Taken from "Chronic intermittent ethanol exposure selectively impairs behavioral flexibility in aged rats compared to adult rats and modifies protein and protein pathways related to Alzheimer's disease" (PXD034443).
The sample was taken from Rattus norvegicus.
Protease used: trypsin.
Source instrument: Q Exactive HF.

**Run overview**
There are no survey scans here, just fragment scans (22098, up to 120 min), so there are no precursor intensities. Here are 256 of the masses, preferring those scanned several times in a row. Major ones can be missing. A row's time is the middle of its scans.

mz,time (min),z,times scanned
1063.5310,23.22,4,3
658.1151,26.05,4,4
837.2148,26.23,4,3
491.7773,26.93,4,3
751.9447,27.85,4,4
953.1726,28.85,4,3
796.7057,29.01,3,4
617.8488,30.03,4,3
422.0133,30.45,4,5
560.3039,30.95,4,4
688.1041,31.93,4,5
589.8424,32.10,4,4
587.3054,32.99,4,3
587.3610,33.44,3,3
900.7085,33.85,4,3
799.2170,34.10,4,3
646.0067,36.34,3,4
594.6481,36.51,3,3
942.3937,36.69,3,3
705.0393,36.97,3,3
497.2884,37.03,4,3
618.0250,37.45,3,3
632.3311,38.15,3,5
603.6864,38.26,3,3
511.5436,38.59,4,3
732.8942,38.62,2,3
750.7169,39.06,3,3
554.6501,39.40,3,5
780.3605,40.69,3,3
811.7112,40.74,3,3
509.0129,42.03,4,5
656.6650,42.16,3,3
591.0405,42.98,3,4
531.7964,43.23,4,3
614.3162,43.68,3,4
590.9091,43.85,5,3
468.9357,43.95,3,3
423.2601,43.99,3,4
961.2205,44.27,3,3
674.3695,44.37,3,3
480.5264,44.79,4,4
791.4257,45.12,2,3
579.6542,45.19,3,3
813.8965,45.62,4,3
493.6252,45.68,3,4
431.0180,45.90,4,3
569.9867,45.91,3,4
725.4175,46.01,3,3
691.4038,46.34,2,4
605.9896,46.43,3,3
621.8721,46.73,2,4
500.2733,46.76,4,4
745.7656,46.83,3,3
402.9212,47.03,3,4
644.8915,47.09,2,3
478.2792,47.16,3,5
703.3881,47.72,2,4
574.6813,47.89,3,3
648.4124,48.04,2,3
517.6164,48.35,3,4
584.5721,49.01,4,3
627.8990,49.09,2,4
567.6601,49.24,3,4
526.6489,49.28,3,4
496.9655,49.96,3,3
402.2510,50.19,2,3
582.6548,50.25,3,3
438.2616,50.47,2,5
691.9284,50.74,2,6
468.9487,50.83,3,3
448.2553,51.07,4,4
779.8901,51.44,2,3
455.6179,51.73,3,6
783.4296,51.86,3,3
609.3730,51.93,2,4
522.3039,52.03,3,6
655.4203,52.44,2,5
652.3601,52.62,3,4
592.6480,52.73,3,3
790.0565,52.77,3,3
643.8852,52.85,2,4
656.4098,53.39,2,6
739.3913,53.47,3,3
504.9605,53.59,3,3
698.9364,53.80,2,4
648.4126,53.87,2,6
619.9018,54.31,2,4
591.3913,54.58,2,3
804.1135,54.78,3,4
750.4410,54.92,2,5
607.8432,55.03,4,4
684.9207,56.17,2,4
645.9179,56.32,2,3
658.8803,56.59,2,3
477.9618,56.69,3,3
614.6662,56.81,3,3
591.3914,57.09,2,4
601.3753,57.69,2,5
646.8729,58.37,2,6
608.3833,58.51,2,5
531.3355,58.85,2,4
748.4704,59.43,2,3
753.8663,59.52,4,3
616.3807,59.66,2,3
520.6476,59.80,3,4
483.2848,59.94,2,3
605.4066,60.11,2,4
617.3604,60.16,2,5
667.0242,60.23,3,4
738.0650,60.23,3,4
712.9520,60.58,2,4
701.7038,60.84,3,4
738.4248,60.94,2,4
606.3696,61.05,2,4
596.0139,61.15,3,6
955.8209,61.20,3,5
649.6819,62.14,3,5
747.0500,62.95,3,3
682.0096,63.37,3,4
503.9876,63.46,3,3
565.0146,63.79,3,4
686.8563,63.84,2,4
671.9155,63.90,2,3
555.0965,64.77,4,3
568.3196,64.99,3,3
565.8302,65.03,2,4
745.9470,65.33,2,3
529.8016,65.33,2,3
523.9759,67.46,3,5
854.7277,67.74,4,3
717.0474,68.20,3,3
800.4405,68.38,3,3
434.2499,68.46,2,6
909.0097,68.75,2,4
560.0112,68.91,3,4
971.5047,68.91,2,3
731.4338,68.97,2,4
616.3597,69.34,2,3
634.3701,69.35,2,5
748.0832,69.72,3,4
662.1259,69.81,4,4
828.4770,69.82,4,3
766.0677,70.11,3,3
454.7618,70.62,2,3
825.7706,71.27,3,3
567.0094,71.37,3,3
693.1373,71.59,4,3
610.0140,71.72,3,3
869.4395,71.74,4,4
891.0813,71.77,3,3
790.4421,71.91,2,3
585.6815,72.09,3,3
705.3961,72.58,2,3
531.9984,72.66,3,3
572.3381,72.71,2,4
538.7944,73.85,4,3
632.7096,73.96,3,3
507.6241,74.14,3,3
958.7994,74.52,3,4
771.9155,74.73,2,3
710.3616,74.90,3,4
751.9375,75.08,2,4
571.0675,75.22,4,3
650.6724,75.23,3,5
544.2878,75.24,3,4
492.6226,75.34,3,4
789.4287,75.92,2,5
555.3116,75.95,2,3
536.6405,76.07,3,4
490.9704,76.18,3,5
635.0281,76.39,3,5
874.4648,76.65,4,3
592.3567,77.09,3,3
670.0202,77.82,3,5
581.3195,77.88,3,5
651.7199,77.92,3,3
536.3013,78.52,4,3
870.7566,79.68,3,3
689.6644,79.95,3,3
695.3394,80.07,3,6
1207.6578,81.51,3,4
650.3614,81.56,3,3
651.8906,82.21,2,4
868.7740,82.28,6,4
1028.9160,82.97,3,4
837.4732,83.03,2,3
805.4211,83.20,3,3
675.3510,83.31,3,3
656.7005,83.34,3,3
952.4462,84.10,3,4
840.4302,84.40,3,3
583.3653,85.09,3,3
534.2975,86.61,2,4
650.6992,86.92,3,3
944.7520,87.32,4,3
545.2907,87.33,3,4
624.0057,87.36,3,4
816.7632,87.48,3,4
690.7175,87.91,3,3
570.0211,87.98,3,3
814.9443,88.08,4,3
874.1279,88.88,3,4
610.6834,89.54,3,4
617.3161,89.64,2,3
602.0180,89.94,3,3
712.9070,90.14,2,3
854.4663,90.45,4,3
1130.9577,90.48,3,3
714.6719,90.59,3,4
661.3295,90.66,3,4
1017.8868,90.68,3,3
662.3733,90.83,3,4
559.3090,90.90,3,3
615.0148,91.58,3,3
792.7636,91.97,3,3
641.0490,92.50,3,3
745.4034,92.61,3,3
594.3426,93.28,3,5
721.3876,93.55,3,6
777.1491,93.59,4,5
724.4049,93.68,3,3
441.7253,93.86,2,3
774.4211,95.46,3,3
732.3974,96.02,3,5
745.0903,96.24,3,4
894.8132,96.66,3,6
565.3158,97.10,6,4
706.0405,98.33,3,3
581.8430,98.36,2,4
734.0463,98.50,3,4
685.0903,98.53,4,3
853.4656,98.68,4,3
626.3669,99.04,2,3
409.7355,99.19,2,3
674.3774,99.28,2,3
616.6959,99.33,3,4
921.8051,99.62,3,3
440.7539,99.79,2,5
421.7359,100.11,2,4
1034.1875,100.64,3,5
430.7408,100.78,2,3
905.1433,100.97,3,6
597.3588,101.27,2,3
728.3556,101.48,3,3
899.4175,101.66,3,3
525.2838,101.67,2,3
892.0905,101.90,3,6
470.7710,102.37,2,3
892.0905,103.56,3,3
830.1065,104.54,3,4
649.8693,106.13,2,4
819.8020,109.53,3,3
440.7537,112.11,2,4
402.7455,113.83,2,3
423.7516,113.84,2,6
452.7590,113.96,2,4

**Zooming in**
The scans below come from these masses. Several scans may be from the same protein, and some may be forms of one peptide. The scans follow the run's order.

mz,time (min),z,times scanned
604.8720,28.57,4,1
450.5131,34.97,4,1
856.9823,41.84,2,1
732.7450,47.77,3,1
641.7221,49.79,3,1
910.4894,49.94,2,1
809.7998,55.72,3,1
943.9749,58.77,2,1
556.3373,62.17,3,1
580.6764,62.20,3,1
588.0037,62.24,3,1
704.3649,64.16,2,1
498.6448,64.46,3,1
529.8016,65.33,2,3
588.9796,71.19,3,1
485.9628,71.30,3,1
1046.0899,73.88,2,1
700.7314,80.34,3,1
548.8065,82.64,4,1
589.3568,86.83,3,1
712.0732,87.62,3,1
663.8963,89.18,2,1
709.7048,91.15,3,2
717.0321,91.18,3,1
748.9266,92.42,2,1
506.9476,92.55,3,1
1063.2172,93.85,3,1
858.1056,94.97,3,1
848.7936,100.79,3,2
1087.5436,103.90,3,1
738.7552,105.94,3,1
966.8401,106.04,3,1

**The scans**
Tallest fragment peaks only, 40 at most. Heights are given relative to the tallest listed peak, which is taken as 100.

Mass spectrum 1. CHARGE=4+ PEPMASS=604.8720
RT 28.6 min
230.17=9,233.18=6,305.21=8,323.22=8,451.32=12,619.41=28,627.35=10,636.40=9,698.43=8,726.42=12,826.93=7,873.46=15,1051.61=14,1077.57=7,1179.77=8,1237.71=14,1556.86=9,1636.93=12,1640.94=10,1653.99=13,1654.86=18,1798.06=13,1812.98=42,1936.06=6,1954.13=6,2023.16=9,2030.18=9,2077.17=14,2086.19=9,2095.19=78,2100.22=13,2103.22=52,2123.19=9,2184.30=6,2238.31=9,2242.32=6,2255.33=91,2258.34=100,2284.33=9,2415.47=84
Top candidate: [TMTpro]-EQQK[TMTpro]N[Deamidated]QK[TMTpro]PAK[TMTpro]
Certainty: 40%
Other possibilities: none
Source protein: Voltage-dependent P/Q-type calcium channel subunit alpha-1A (Cacna1a, P54282), if the peptide is right
Fragment matches: y3 = 619.41, b5 = 1237.71, b7 = 1798.06, y1 = 451.32, y5 = 1179.77, tag ion = 305.21

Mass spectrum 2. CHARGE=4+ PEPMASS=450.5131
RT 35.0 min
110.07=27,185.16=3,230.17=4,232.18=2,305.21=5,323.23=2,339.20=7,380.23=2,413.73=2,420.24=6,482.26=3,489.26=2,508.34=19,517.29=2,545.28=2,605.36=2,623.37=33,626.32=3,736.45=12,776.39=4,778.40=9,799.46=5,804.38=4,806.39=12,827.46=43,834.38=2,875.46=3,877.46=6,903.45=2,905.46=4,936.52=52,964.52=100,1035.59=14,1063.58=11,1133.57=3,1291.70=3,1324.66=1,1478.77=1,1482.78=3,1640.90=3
Top candidate: [TMTpro]-GGPVHPDVLDGK[TMTpro]
Certainty: 85%
Other possibilities: none
Source protein: MAP7 domain-containing protein 2 (Map7d2, D4A4L4)
Fragment matches: b7 = 964.52, a7 = 936.52, y3 = 623.37, immonium H = 110.07, y2 = 508.34, a8 = 1035.59, y4 = 736.45, b8 = 1063.58, tag ion = 305.21, b10 = 1291.70, y3-H2O = 605.36

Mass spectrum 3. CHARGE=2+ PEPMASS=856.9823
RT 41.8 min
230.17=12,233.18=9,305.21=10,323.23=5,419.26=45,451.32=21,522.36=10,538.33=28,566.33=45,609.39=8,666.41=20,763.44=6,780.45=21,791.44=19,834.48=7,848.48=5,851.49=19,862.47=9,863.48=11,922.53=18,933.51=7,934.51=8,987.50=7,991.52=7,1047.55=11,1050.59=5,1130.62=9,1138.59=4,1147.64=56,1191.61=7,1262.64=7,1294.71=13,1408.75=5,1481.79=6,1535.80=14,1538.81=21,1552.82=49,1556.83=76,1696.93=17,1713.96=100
Top candidate: [TMTpro]-NFPQAANGSAK[TMTpro]
Certainty: 99%
Other possibilities: none
Source protein: Acyl-protein thioesterase 2 (Lypla2, Q9QYL8)
Fragment matches: y9 = 1147.64, b1 = 419.26, b2 = 566.33, a2 = 538.33, y5 = 780.45, y1 = 451.32, y4 = 666.41, y6 = 851.49, b4 = 791.44, y7 = 922.53, y10 = 1294.71, b7 = 1047.55, y2 = 522.36, tag ion = 305.21, b5 = 862.47, y9-NH3 = 1130.62, b6 M+1 = 934.51, y3 = 609.39, b9 = 1191.61, a5 = 834.48, b10 = 1262.64, b6 = 933.51, a4 = 763.44, y8 = 1050.59, precursor-NH3^2+ = 848.48

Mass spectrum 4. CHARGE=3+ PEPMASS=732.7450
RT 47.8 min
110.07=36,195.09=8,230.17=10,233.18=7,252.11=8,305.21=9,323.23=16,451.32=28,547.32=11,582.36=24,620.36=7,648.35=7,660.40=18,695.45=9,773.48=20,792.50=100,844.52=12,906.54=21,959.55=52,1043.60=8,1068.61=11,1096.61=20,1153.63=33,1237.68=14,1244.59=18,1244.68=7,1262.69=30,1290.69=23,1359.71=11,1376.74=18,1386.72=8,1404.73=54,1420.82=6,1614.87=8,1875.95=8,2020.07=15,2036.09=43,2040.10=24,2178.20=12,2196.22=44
Top candidate: [TMTpro]-NQLLADHGHNPLMK[TMTpro]
Certainty: 99%
Other possibilities: none
Source protein: Dedicator of cytokinesis 9 (Dock9, F1LSM8)
Fragment matches: y4 = 792.50, b10 = 1404.73, b6 = 959.55, precursor = 2196.22, immonium H = 110.07, b8 = 1153.63, a9 = 1262.69, y1 = 451.32, y2 = 582.36, b9 = 1290.69, y5 = 906.54, b4 = 773.48, b7 = 1096.61, b3 = 660.40, a10 = 1376.74, y8 = 1237.68, b5 = 844.52, b2 = 547.32, a7 = 1068.61, tag ion = 305.21, y3 = 695.45, int. HN = 252.11, b12 = 1614.87, y6 = 1043.60, int. HG = 195.09, b10-H2O = 1386.72

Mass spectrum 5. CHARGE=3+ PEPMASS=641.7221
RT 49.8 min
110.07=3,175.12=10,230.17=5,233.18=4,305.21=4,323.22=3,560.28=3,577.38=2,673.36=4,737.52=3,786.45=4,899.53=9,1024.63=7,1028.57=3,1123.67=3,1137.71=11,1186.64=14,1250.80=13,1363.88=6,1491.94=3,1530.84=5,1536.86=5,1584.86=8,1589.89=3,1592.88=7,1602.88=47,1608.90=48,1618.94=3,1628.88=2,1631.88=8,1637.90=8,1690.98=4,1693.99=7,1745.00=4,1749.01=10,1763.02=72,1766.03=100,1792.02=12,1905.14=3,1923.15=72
Top candidate: [TMTpro]-K[TMTpro]GTELLLQQER
Certainty: 99%
Other possibilities: none
Source protein: Leucyl-cystinyl aminopeptidase (Lnpep, P97629)
Fragment matches: precursor = 1923.15, y10 = 1186.64, b6 = 1250.80, b5 = 1137.71, y1 = 175.12, y7 = 899.53, b4 = 1024.63, b7 = 1363.88, y5 = 673.36, y6 = 786.45, tag ion = 305.21, y8 = 1028.57, b8 = 1491.94, y4 = 560.28, b1 = 737.52

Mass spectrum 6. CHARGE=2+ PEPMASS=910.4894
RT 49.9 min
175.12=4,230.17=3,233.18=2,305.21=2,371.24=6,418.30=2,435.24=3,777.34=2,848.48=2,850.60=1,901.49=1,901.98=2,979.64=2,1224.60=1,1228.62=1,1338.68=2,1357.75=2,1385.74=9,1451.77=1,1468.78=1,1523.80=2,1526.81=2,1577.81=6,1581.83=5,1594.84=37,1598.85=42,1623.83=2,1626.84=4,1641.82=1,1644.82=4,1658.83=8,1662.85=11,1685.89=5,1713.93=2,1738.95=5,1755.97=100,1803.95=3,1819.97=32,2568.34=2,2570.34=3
Top candidate: [TMTpro]-LK[TMTpro]EC[Carbamidomethyl]MDM[Oxidation]LR
Certainty: 90%
Other possibilities: none
Source protein: Glutaminase kidney isoform, mitochondrial (Gls, P13264)
Fragment matches: precursor = 1819.97, b6 = 1385.74, y3-CH4SO = 371.24, y1 = 175.12, y3 = 435.24, y6-CH4SO = 777.34, y8-CH4SO = 1338.68, precursor-NH3^2+ = 901.98, a6 = 1357.75, b1 = 418.30, tag ion = 305.21, b3 = 979.64, b7-CH4SO = 1468.78, b2 = 850.60, precursor-H2O^2+ = 901.49

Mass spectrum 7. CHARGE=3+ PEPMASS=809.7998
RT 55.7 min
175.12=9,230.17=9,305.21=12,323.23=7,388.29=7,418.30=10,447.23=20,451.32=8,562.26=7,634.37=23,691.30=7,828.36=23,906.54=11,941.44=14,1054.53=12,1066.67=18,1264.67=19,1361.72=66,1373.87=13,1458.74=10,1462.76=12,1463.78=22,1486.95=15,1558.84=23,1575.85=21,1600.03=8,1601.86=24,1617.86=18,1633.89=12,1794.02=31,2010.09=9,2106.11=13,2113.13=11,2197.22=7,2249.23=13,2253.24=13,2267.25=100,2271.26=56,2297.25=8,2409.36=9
Top candidate: [TMTpro]-LTDK[TMTpro]PPLLIHEDNSAR
Certainty: 99%
Other possibilities: none
Source protein: Protein Shroom2 (Shroom2, Q7TP36)
Fragment matches: y12 = 1361.72, y13 = 1794.02, y7 = 828.36, b3 = 634.37, y4 = 447.23, y11 = 1264.67, b4 = 1066.67, b8 = 1486.95, y8 = 941.44, b7 = 1373.87, tag ion = 305.21, y9 = 1054.53, b1 = 418.30, y1 = 175.12, y15 = 2010.09, b9 = 1600.03, y5 = 562.26, y6 = 691.30

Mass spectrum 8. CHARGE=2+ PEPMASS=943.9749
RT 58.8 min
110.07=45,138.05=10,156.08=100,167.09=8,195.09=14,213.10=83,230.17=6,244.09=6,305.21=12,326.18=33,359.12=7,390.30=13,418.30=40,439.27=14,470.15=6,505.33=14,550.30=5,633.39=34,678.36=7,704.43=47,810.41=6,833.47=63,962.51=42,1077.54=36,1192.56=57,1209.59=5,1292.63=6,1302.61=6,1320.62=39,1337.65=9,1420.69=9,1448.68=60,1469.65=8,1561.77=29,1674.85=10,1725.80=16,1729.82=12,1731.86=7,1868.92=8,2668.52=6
Top candidate: [TMTpro]-ISQAEEDDQQLLGH
Certainty: 99%
Other possibilities: none
Source protein: Histidine triad nucleotide binding protein 2 (Hint2, D4AB01)
Fragment matches: y1 = 156.08, y2 = 213.10, b5 = 833.47, b10 = 1448.68, b8 = 1192.56, b4 = 704.43, immonium H = 110.07, b6 = 962.51, b1 = 418.30, b9 = 1320.62, b7 = 1077.54, b3 = 633.39, y3 = 326.18, b11 = 1561.77, y2-H2O = 195.09, y4 = 439.27, b2 = 505.33, a1 = 390.30, tag ion = 305.21, b12 = 1674.85, a10 = 1420.69, y13 = 1469.65, y6-NH3 = 678.36, b13 = 1731.86, int. DDQ = 359.12, b9-H2O = 1302.61, a9 = 1292.63, y7 = 810.41, int. DQ = 244.09, y5-NH3 = 550.30

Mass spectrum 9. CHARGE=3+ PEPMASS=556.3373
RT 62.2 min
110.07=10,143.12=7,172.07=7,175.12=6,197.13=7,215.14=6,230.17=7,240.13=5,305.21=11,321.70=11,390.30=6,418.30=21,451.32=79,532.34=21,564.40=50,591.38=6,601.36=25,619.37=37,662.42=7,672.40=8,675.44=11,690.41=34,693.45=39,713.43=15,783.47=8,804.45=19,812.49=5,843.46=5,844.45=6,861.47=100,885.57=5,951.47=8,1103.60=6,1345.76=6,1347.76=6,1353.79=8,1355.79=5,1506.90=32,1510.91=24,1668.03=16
Top candidate: [TMTpro]-INSANGLEIK[TMTpro]
Certainty: 99%
Other possibilities: none
Source protein: Limbic system-associated membrane protein (Lsamp, Q62813)
Fragment matches: b6 = 861.47, y1 = 451.32, y2 = 564.40, y3 = 693.45, b3 = 619.37, b4 = 690.41, b3-H2O = 601.36, b1 = 418.30, b2 = 532.34, b5 = 804.45, tag ion = 305.21, y3-H2O = 675.44, b4-H2O = 672.40, a4 = 662.42, int. NG = 172.07, b6-NH3 = 844.45, a3 = 591.38, a1 = 390.30, b8 = 1103.60, b6-H2O = 843.46

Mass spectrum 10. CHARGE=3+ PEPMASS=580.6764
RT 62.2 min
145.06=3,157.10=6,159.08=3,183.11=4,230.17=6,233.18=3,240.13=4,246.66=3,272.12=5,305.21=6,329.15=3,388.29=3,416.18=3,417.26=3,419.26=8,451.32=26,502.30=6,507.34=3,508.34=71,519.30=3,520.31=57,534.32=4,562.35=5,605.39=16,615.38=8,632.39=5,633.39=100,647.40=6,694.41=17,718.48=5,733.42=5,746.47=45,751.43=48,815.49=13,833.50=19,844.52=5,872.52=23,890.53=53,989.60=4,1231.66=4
Top candidate: [TMTpro]-NTLLSGVGDAGK[TMTpro]
Certainty: 99%
Other possibilities: none
Source protein: MAP7 domain-containing protein 2 (Map7d2, D4A4L4)
Fragment matches: b3 = 633.39, y2 = 508.34, b2 = 520.31, b6 = 890.53, y5 = 751.43, b4 = 746.47, y1 = 451.32, b6-H2O = 872.52, b5 = 833.50, y4 = 694.41, a3 = 605.39, b5-H2O = 815.49, b3-H2O = 615.38, b1 = 419.26, tag ion = 305.21, b2-H2O = 502.30, int. GV = 157.10, a4 = 718.48, y5-H2O = 733.42, int. VGD = 272.12, y3-NH3 = 562.35, b7 = 989.60, int. SG = 145.06, int. GVGD = 329.15

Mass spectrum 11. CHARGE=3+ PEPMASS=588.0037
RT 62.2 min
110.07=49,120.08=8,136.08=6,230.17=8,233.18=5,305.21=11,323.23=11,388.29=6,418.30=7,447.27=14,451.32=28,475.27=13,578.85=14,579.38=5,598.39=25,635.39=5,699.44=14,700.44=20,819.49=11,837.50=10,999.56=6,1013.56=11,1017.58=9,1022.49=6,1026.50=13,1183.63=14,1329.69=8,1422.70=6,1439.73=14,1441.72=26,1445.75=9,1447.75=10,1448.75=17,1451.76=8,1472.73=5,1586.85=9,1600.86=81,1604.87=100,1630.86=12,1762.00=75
Top candidate: no confident match

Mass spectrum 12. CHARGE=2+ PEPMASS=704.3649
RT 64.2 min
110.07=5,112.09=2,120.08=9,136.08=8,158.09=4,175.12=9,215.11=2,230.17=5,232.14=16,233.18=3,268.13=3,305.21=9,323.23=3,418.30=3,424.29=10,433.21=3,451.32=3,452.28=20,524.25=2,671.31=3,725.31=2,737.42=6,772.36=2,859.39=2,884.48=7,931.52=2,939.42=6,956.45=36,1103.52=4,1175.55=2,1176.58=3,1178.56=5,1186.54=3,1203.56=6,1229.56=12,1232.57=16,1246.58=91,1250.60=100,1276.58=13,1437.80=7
Top candidate: [TMTpro]-FPSTFYEGR
Certainty: 99%
Other possibilities: none
Source protein: Dedicator of cytokinesis 9 (Dock9, F1LSM8)
Fragment matches: y8 = 956.45, b1 = 452.28, y2 = 232.14, a1 = 424.29, immonium F = 120.08, y1 = 175.12, tag ion = 305.21, immonium Y = 136.08, b5 = 884.48, b4 = 737.42, y8-NH3 = 939.42, y1-NH3 = 158.09, y5 = 671.31, int. PSTF = 433.21, y6 = 772.36, y7 = 859.39, int. PSTFYE = 725.31, y4 = 524.25, y2-NH3 = 215.11, immonium R-NH3 = 112.09

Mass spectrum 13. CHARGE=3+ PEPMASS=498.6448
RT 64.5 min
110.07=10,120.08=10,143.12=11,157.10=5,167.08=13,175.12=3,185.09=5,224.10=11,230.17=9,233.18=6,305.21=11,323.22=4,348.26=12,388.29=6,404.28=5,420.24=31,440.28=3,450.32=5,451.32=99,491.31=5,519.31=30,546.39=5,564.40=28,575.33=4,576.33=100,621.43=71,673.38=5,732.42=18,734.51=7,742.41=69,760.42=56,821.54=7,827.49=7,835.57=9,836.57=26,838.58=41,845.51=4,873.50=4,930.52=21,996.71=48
Top candidate: [TMTpro]-DVGPSLGLK[TMTpro]
Certainty: 99%
Other possibilities: none
Source protein: Partitioning defective 3 homolog (Pard3, Q9Z340)
Fragment matches: b3 = 576.33, y1 = 451.32, y3 = 621.43, b5-H2O = 742.41, b5 = 760.42, b1 = 420.24, b2 = 519.31, y2 = 564.40, b7 = 930.52, a5 = 732.42, int. PS-H2O = 167.08, tag ion = 305.21, y4 = 734.51, y5 = 821.54, int. VG = 157.10, int. PS = 185.09, a2 = 491.31, y2-H2O = 546.39, b4 = 673.38, b6 = 873.50, a6 = 845.51

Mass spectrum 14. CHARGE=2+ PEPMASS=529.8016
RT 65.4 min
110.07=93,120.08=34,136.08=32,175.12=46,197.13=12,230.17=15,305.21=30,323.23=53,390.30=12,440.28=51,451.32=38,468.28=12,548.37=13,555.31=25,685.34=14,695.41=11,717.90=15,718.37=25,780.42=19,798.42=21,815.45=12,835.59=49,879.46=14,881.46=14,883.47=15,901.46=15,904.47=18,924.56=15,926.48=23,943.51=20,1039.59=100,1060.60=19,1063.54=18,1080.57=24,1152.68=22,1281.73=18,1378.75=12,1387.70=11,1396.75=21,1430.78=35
Top candidate: unassigned

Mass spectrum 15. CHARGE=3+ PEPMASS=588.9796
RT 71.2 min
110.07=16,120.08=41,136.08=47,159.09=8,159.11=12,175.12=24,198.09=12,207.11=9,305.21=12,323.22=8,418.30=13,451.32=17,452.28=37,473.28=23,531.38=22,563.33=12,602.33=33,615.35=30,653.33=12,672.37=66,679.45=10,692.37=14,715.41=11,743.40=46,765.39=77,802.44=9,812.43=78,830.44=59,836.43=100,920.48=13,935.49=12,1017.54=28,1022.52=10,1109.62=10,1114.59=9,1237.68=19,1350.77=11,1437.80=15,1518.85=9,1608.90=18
Top candidate: [TMTpro]-FYGASVAYENALR
Certainty: 99%
Other possibilities: none
Source protein: Voltage-dependent P/Q-type calcium channel subunit alpha-1A (Cacna1a, P54282)
Fragment matches: y7 = 836.43, b5-H2O = 812.43, y6 = 765.39, b3 = 672.37, b5 = 830.44, immonium Y = 136.08, b4 = 743.40, immonium F = 120.08, b1 = 452.28, y5 = 602.33, b2 = 615.35, y1 = 175.12, y4 = 473.28, tag ion = 305.21, y8 = 935.49, a4 = 715.41, y9 = 1022.52, a5 = 802.44

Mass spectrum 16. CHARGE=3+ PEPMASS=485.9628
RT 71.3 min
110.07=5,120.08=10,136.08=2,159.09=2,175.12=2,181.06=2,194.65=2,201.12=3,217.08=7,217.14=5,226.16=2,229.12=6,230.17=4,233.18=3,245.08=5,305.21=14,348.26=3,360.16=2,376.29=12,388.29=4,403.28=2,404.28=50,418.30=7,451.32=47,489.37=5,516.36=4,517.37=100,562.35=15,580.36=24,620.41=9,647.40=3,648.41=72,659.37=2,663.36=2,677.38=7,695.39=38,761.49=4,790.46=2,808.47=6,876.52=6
Top candidate: [TMTpro]-VLMLDEK[TMTpro]
Certainty: 99%
Other possibilities: none
Source protein: Glycine amidinotransferase, mitochondrial (Gatm, P50442)
Fragment matches: b2 = 517.37, b3 = 648.41, b1 = 404.28, y1 = 451.32, y3 = 695.39, y2 = 580.36, y2-H2O = 562.35, tag ion = 305.21, a1 = 376.29, a3 = 620.41, int. DE-CO = 217.08, y3-H2O = 677.38, b5 = 876.52, int. LD = 229.12, y4 = 808.47, a2 = 489.37, int. DE = 245.08, b4 = 761.49, int. LD-CO = 201.12, int. MLD = 360.16, y1^2+ = 226.16, y4-H2O = 790.46

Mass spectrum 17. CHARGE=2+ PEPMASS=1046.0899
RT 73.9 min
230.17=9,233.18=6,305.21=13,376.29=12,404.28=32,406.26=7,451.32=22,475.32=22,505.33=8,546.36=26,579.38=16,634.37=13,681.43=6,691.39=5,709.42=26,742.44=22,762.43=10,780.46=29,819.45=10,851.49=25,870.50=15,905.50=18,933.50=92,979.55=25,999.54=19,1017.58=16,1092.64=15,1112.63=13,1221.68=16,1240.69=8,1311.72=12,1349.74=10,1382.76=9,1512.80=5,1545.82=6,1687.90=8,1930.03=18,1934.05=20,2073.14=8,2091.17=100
Top candidate: [TMTpro]-VAAYAAQLEQYQK[TMTpro]
Certainty: 99%
Other possibilities: none
Source protein: Beta-soluble NSF attachment protein (Napb, P85969)
Fragment matches: precursor = 2091.17, b1 = 404.28, b5 = 780.46, b4 = 709.42, b3 = 546.36, b6 = 851.49, b7 = 979.55, y1 = 451.32, b2 = 475.32, y3 = 742.44, y5 = 999.54, y2 = 579.38, b9 = 1221.68, y4 = 870.50, b8 = 1092.64, y6 = 1112.63, tag ion = 305.21, y8 = 1311.72, a1 = 376.29, b10 = 1349.74, y9 = 1382.76, y7 = 1240.69, y12 = 1687.90, y10 = 1545.82, a4 = 681.43, b11 = 1512.80

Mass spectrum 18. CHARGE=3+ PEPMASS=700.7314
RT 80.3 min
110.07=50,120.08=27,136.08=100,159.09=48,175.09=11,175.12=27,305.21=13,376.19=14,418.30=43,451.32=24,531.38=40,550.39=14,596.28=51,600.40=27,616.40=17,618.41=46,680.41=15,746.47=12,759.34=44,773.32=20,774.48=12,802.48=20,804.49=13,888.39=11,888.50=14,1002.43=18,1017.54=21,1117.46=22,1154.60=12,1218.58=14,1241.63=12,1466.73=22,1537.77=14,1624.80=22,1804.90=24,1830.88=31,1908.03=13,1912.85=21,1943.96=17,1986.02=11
Top candidate: [TMTpro]-VAVATLSHEQMIDLLR
Certainty: 90%
Other possibilities: none
Source protein: Signal-induced proliferation-associated 1-like protein 1 (Sipa1l1, O35412)
Fragment matches: immonium H = 110.07, y1 = 175.12, y8 = 1017.54, y7 = 888.50, tag ion = 305.21, y10 = 1241.63, y9 = 1154.60, b5 = 746.47

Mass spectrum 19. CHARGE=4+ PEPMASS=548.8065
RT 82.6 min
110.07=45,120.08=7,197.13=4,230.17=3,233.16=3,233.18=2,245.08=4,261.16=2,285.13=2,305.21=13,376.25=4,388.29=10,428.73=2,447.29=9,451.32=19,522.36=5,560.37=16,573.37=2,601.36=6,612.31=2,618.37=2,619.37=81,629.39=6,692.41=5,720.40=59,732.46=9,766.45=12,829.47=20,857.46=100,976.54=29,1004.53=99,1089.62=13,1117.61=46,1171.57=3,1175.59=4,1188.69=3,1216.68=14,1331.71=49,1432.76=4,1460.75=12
Top candidate: [TMTpro]-AALC[Carbamidomethyl]HFIVDELN[Ammonia-loss]AK[TMTpro]
Certainty: 75%
Other possibilities: none
Source protein: Beta-soluble NSF attachment protein (Napb, P85969), if the peptide is right
Fragment matches: b5 = 857.46, b6 = 1004.53, y3 = 619.37, b4 = 720.40, b9 = 1331.71, b7 = 1117.61, immonium H = 110.07, y6 = 976.54, a5 = 829.47, y1 = 451.32, b3 = 560.37, b8 = 1216.68, tag ion = 305.21, a7 = 1089.62, b10 = 1460.75, b2 = 447.29, y4 = 732.46, immonium F = 120.08, y3-H2O = 601.36, a4 = 692.41, y2 = 522.36, a10 = 1432.76, int. DE = 245.08, b1 = 376.25, int. FI-CO = 233.16, y8 = 1188.69, int. HF = 285.13, int. FI = 261.16

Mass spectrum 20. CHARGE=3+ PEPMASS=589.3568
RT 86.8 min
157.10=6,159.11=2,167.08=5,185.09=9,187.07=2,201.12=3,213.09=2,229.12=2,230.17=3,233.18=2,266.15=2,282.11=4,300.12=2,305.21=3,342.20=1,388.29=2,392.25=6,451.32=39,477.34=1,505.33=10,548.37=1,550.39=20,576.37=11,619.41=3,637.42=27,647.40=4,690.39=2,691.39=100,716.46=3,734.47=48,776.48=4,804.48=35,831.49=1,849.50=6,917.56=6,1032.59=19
Top candidate: [TMTpro]-SLADILDPSVK[TMTpro]
Certainty: 99%
Other possibilities: none
Source protein: Protein Shroom2 (Shroom2, Q7TP36)
Fragment matches: b4 = 691.39, y4 = 734.47, y1 = 451.32, b5 = 804.48, y3 = 637.42, y2 = 550.39, b7 = 1032.59, b3 = 576.37, b2 = 505.33, int. PS = 185.09, int. PS-CO = 157.10, b1 = 392.25, b6 = 917.56, y5 = 849.50, int. PS-H2O = 167.08, int. DPS-H2O = 282.11, a5 = 776.48, y3-H2O = 619.41, tag ion = 305.21, y4-H2O = 716.46, int. DI-CO = 201.12, int. DPS = 300.12, int. DI = 229.12, int. DP = 213.09, int. AD = 187.07, a3 = 548.37, int. DIL = 342.20, a2 = 477.34, y5-H2O = 831.49

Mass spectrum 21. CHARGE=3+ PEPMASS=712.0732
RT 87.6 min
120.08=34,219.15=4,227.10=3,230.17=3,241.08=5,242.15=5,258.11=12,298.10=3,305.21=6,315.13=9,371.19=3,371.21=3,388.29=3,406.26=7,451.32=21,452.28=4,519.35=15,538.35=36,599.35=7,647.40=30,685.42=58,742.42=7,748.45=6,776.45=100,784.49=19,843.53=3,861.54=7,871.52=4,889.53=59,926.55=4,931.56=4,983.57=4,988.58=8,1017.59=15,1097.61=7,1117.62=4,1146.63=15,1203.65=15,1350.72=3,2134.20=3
Top candidate: [TMTpro]-TLQEIQEGFVFSK[TMTpro]
Certainty: 99%
Other possibilities: none
Source protein: Lysosomal-trafficking regulator (Lyst, A0A8I6B436)
Fragment matches: b4 = 776.45, b5 = 889.53, y3 = 685.42, y2 = 538.35, immonium F = 120.08, b3 = 647.40, y1 = 451.32, y4 = 784.49, b2 = 519.35, b8 = 1203.65, b7 = 1146.63, b6 = 1017.59, int. QE = 258.11, int. QEG = 315.13, y6 = 988.58, a5 = 861.54, b1 = 406.26, a4 = 748.45, tag ion = 305.21, int. LQ = 242.15, b5-H2O = 871.52, y7 = 1117.62, y5 = 931.56, precursor = 2134.20, b9 = 1350.72, int. LQE = 371.19

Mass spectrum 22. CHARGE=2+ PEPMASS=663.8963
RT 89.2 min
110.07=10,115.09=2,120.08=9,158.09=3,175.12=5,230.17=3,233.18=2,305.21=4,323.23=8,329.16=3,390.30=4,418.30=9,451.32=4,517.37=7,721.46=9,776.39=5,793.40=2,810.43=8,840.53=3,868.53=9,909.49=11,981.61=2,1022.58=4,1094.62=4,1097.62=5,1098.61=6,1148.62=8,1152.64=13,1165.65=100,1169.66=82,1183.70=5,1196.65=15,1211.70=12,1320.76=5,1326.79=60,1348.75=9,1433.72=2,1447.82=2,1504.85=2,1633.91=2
Top candidate: [TMTpro]-LVFGFLNGR
Certainty: 99%
Other possibilities: none
Source protein: Purine nucleoside phosphorylase (Pnp, P85973)
Fragment matches: precursor = 1326.79, y8 = 909.49, immonium F = 120.08, b1 = 418.30, b4 = 721.46, b5 = 868.53, y7 = 810.43, b2 = 517.37, y1 = 175.12, tag ion = 305.21, a1 = 390.30, a5 = 840.53, y3-NH3 = 329.16, y1-NH3 = 158.09, b6 = 981.61, y7-NH3 = 793.40

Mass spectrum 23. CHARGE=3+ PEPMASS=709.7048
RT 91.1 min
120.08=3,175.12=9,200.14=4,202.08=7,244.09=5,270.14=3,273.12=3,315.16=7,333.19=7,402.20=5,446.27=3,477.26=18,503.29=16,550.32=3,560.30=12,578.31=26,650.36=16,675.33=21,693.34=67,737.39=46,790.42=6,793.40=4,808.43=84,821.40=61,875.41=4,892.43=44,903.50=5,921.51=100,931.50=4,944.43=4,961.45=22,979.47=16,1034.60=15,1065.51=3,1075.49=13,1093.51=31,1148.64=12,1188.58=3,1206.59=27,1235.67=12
Top candidate: [TMTpro]-GDTDQASNILASFGLSAR
Certainty: 99%
Other possibilities: none
Source protein: Matrin-3 (Matr3, P43244)
Fragment matches: y9 = 921.51, y8 = 808.43, b4 = 693.34, b5 = 821.40, y7 = 737.39, b6 = 892.43, b8 = 1093.51, b9 = 1206.59, b3 = 578.31, b7-H2O = 961.45, b4-H2O = 675.33, b2 = 477.26, b7 = 979.47, y6 = 650.36, y5 = 503.29, y10 = 1034.60, b8-H2O = 1075.49, y11 = 1148.64, b3-H2O = 560.30, y12 = 1235.67, y1 = 175.12, int. SN = 202.08, y3 = 333.19, y8-H2O = 790.42, int. DQ = 244.09, y9-H2O = 903.50, b6-NH3 = 875.41, a5 = 793.40, a8 = 1065.51, y4 = 446.27, immonium F = 120.08, b9-H2O = 1188.58, a3 = 550.32, int. ASN = 273.12

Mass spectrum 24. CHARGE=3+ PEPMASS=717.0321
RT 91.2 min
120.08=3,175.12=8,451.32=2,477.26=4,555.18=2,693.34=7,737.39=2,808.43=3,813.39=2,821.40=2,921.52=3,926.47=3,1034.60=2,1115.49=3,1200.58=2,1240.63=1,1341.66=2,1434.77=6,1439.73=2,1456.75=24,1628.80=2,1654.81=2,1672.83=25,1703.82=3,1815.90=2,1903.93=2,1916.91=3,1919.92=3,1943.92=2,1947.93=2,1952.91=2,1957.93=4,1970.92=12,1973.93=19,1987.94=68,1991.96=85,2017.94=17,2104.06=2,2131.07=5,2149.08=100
Top candidate: no confident match

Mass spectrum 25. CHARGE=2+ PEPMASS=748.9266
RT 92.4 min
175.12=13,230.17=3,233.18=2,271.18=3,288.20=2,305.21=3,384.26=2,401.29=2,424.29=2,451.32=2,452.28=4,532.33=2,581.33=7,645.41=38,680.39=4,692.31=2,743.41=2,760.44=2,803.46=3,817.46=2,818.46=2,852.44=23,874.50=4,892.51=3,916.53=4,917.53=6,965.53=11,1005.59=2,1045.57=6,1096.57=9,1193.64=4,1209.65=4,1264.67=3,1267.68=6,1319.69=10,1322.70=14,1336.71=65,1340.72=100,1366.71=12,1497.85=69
Top candidate: [TMTpro]-FEVGDIMLIR
Certainty: 99%
Other possibilities: none
Source protein: Purine nucleoside phosphorylase (Pnp, P85973)
Fragment matches: y5 = 645.41, b5 = 852.44, y1 = 175.12, b6 = 965.53, b7 = 1096.57, b2 = 581.33, y9 = 1045.57, b1 = 452.28, y8 = 916.53, b3 = 680.39, b8 = 1209.65, y2-NH3 = 271.18, tag ion = 305.21, a1 = 424.29, y7 = 817.46, y4 = 532.33, y3-NH3 = 384.26, y2 = 288.20, y6-NH3 = 743.41, y6 = 760.44, y3 = 401.29

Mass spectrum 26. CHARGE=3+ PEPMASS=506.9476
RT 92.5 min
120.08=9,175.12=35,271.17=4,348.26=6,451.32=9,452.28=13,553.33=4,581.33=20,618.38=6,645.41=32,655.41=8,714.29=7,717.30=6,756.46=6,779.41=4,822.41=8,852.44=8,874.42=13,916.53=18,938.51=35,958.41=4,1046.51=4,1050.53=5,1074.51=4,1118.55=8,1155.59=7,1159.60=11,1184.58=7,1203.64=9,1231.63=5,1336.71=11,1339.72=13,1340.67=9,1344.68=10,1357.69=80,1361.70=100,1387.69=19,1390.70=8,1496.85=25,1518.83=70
Compared with scan 25, the neutral mass is about 21.98 Da heavier. The peaks in common include that scan's b1, b2, y1 and y5. Moved by the same mass: scan 25's b5 to 874.42, b7 to 1118.55, b8 to 1231.63, y8 to 938.51.
Top candidate: [TMTpro]-FEVGDIMLIR, carrying a sodium ion in place of a proton (+21.982 Da) at an undetermined site
Certainty: 90%
Other possibilities: none
Source protein: Purine nucleoside phosphorylase (Pnp, P85973)
Fragment matches: precursor = 1518.83, y8 = 938.51, y1 = 175.12, y5 = 645.41, b2 = 581.33, b5 = 874.42, b1 = 452.28, a8 = 1203.64, immonium F = 120.08, y7-NH3 = 822.41, b7 = 1118.55, y9-NH3 = 1050.53, b8 = 1231.63, a2 = 553.33, y2-NH3 = 271.17

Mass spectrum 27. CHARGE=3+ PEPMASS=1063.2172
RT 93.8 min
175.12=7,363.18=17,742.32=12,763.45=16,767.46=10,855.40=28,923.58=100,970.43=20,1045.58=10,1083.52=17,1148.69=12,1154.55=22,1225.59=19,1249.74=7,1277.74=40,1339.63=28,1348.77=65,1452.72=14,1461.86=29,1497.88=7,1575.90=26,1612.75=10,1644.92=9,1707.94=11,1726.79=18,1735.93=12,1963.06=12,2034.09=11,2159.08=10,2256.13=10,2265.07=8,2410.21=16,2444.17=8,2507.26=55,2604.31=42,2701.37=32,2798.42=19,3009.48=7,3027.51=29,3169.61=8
Top candidate: [TMTpro]-K[TMTpro]ADPQEAINC[Carbamidomethyl]LNAAIDIYTDMGR
Certainty: 99%
Other possibilities: none
Source protein: Beta-soluble NSF attachment protein (Napb, P85969)
Fragment matches: b3 = 923.58, b7 = 1348.77, b6 = 1277.74, b8 = 1461.86, y12 = 1339.63, y7 = 855.40, b9 = 1575.90, y10 = 1154.55, y8 = 970.43, y11 = 1225.59, y15 = 1726.79, y3 = 363.18, y9 = 1083.52, y13 = 1452.72, y6 = 742.32, b5 = 1148.69, b10 = 1735.93, b12 = 1963.06, b13 = 2034.09, a10 = 1707.94, y14 = 1612.75, y20 = 2265.07, y1 = 175.12, a6 = 1249.74

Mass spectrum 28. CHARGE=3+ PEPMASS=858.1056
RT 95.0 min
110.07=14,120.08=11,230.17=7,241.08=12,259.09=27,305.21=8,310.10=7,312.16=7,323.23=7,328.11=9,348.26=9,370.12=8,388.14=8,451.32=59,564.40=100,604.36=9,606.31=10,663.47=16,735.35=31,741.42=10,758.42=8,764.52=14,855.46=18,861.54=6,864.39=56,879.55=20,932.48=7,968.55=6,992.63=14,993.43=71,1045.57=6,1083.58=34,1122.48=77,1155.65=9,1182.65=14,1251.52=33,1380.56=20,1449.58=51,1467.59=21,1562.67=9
Top candidate: [TMTpro]-GDEEEEEEESILDTVLK[TMTpro]
Certainty: 99%
Other possibilities: none
Source protein: Complexin-2 (Cplx2, P84087)
Fragment matches: y2 = 564.40, b7 = 1122.48, b6 = 993.43, y1 = 451.32, b5 = 864.39, b10-H2O = 1449.58, b8 = 1251.52, b4 = 735.35, int. EE = 259.09, b10 = 1467.59, y5 = 879.55, b9 = 1380.56, y3 = 663.47, y4 = 764.52, y6 = 992.63, int. EE-H2O = 241.08, b3 = 606.31, b11-H2O = 1562.67, tag ion = 305.21, int. EEE = 388.14, int. EEE-H2O = 370.12, y5-H2O = 861.54

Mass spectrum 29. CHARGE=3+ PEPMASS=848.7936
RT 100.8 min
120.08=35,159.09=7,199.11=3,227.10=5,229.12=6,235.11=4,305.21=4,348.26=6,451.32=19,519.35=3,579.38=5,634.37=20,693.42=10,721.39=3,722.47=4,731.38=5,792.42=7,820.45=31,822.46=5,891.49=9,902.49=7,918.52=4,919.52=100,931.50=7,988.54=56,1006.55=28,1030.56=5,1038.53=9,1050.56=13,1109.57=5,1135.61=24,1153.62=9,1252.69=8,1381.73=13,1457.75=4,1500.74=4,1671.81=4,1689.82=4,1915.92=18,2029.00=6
Top candidate: no confident match

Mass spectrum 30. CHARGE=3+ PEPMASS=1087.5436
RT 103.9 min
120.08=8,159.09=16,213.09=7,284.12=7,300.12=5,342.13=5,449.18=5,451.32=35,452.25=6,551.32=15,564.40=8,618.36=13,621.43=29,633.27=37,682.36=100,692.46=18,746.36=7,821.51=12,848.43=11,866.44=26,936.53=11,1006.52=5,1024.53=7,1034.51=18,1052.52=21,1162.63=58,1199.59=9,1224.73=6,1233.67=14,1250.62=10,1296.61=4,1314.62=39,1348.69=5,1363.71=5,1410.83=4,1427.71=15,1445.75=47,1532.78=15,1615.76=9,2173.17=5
Top candidate: [TMTpro]-M[Oxidation]VMPSWFDLMGLSPDAPEDEAGIK[TMTpro]
Certainty: 99%
Other possibilities: none
Source protein: Acyl-protein thioesterase 2 (Lypla2, Q9QYL8)
Fragment matches: b3 = 682.36, y8 = 1162.63, y11 = 1445.75, b8 = 1314.62, int. PSWFD = 633.27, y1 = 451.32, y3 = 621.43, b5 = 866.44, b6 = 1052.52, b6-H2O = 1034.51, y4 = 692.46, immonium W = 159.09, y12 = 1532.78, b9 = 1427.71, b2 = 551.32, y9 = 1233.67, b3-CH4SO = 618.36, y5 = 821.51, b5-H2O = 848.43, y6 = 936.53, b8-CH4SO = 1250.62, b11 = 1615.76, b7 = 1199.59, immonium F = 120.08, y2 = 564.40, int. PD = 213.09, int. PSWFDL = 746.36, a6 = 1024.53, int. PDA = 284.12, b1 = 452.25, int. PED = 342.13, int. WFD = 449.18, b9-CH4SO = 1363.71, y10 = 1348.69, int. SPD = 300.12, b8-H2O = 1296.61

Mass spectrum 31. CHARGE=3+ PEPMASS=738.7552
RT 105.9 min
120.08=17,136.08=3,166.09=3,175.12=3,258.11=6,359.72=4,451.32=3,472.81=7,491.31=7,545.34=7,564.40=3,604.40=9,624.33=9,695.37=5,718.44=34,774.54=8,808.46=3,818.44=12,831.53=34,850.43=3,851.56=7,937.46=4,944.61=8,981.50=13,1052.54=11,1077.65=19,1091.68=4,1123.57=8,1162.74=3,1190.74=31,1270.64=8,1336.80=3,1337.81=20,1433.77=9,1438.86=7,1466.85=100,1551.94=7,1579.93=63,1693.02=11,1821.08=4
Top candidate: [TMTpro]-SVINLLFAAYTGDVSALR
Certainty: 99%
Other possibilities: none
Source protein: Glutaminase kidney isoform, mitochondrial (Gls, P13264)
Fragment matches: b5 = 831.53, b4 = 718.44, immonium F = 120.08, y9 = 981.50, y8 = 818.44, y10 = 1052.54, b3 = 604.40, y11 = 1123.57, b6 = 944.61, y12 = 1270.64, y5 = 545.34, b2 = 491.31, b7 = 1091.68, immonium Y = 136.08, y1 = 175.12

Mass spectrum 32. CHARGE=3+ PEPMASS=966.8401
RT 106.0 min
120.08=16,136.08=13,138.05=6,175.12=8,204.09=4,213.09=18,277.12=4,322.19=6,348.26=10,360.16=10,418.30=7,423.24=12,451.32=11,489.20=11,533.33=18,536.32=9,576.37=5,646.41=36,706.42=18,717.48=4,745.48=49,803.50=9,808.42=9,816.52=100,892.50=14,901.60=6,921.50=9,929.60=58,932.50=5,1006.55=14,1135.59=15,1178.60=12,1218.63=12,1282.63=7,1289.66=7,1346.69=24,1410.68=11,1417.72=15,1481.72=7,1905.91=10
Top candidate: [TMTpro]-LDLVAIPDFEAGAM[Oxidation]ENWGLLTFR
Certainty: 99%
Other possibilities: none
Source protein: Leucyl-cystinyl aminopeptidase (Lnpep, P97629)
Fragment matches: b5 = 816.52, b6 = 929.60, b4 = 745.48, b3 = 646.41, y12-CH4SO = 1346.69, b2 = 533.33, y6 = 706.42, int. PD = 213.09, immonium F = 120.08, y9 = 1135.59, y13-CH4SO = 1417.72, y8 = 1006.55, y7 = 892.50, y3 = 423.24, y10-CH4SO = 1218.63, int. PDFE = 489.20, y12 = 1410.68, y17-CH4SO = 1905.91, int. PDF = 360.16, y4 = 536.32, y1 = 175.12, y10 = 1282.63, y11-CH4SO = 1289.66, b1 = 418.30, y13 = 1481.72, a6 = 901.60, y2 = 322.19, a4 = 717.48, int. FE = 277.12

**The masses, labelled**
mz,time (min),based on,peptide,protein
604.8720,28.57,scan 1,[TMTpro]-EQQK[TMTpro]N[Deamidated]QK[TMTpro]PAK[TMTpro] (only a guess),"Cacna1a, if the peptide is right"
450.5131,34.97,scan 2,[TMTpro]-GGPVHPDVLDGK[TMTpro],Map7d2
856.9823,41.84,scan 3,[TMTpro]-NFPQAANGSAK[TMTpro],Lypla2
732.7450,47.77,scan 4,[TMTpro]-NQLLADHGHNPLMK[TMTpro],Dock9
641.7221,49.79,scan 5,[TMTpro]-K[TMTpro]GTELLLQQER,Lnpep
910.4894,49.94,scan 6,[TMTpro]-LK[TMTpro]EC[Carbamidomethyl]MDM[Oxidation]LR,Gls
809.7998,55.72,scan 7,[TMTpro]-LTDK[TMTpro]PPLLIHEDNSAR,Shroom2
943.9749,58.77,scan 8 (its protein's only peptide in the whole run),[TMTpro]-ISQAEEDDQQLLGH,Hint2 (rests on one peptide)
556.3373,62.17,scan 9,[TMTpro]-INSANGLEIK[TMTpro],Lsamp
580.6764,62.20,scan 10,[TMTpro]-NTLLSGVGDAGK[TMTpro],Map7d2
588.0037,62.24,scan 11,unlabelled,-
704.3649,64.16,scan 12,[TMTpro]-FPSTFYEGR,Dock9
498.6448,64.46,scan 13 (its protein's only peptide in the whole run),[TMTpro]-DVGPSLGLK[TMTpro],Pard3 (rests on one peptide)
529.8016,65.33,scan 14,unlabelled,-
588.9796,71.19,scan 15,[TMTpro]-FYGASVAYENALR,Cacna1a
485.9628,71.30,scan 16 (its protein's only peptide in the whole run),[TMTpro]-VLMLDEK[TMTpro],Gatm (rests on one peptide)
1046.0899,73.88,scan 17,[TMTpro]-VAAYAAQLEQYQK[TMTpro],Napb
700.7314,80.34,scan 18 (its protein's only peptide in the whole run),[TMTpro]-VAVATLSHEQMIDLLR,Sipa1l1 (rests on one peptide)
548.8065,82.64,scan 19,[TMTpro]-AALC[Carbamidomethyl]HFIVDELN[Ammonia-loss]AK[TMTpro] (uncertain),"Napb, if the peptide is right"
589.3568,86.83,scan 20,[TMTpro]-SLADILDPSVK[TMTpro],Shroom2
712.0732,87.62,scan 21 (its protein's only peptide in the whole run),[TMTpro]-TLQEIQEGFVFSK[TMTpro],Lyst (rests on one peptide)
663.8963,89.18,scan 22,[TMTpro]-LVFGFLNGR,Pnp
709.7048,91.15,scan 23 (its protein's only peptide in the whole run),[TMTpro]-GDTDQASNILASFGLSAR,Matr3 (rests on one peptide)
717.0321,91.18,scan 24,unlabelled,-
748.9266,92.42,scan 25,[TMTpro]-FEVGDIMLIR,Pnp
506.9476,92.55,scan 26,"[TMTpro]-FEVGDIMLIR and a sodium ion in place of a proton (+21.982 Da), position not fixed by the fragments",Pnp
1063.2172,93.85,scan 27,[TMTpro]-K[TMTpro]ADPQEAINC[Carbamidomethyl]LNAAIDIYTDMGR,Napb
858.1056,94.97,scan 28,[TMTpro]-GDEEEEEEESILDTVLK[TMTpro],Cplx2
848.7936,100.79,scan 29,unlabelled,-
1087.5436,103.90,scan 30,[TMTpro]-M[Oxidation]VMPSWFDLMGLSPDAPEDEAGIK[TMTpro],Lypla2
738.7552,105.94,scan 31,[TMTpro]-SVINLLFAAYTGDVSALR,Gls
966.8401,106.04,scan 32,[TMTpro]-LDLVAIPDFEAGAM[Oxidation]ENWGLLTFR,Lnpep

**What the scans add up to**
- Scans 2 and 10: 2 peptides of MAP7 domain-containing protein 2 (Map7d2, D4A4L4). These scans cover residues 258-269 and 653-664 of its 763 residues.
- Scans 3 and 30: 2 peptides of Acyl-protein thioesterase 2 (Lypla2, Q9QYL8). These scans cover residues 70-93 and 154-164 of its 231 residues.
- Scans 4 and 12: 2 peptides of Dedicator of cytokinesis 9 (Dock9, F1LSM8). These scans cover residues 1437-1450 and 1483-1491 of its 2116 residues.
- Scans 5 and 32: 2 peptides of Leucyl-cystinyl aminopeptidase (Lnpep, P97629). These scans cover residues 417-439 and 624-634 of its 1025 residues.
- Scans 6 and 31: 2 peptides of Glutaminase kidney isoform, mitochondrial (Gls, P13264). These scans cover residues 180-188 and 558-575 of its 674 residues.
- Scans 7 and 20: 2 peptides of Protein Shroom2 (Shroom2, Q7TP36). These scans cover residues 928-943 and 1104-1114 of its 1423 residues.
- Scans 17 and 27: 2 peptides of Beta-soluble NSF attachment protein (Napb, P85969). These scans cover residues 94-116 and 167-179 of its 297 residues. Scan 19 may belong here too.
- Scans 22, 25 and 26: 2 peptides of Purine nucleoside phosphorylase (Pnp, P85973). These scans cover residues 68-76 and 124-133 of its 289 residues.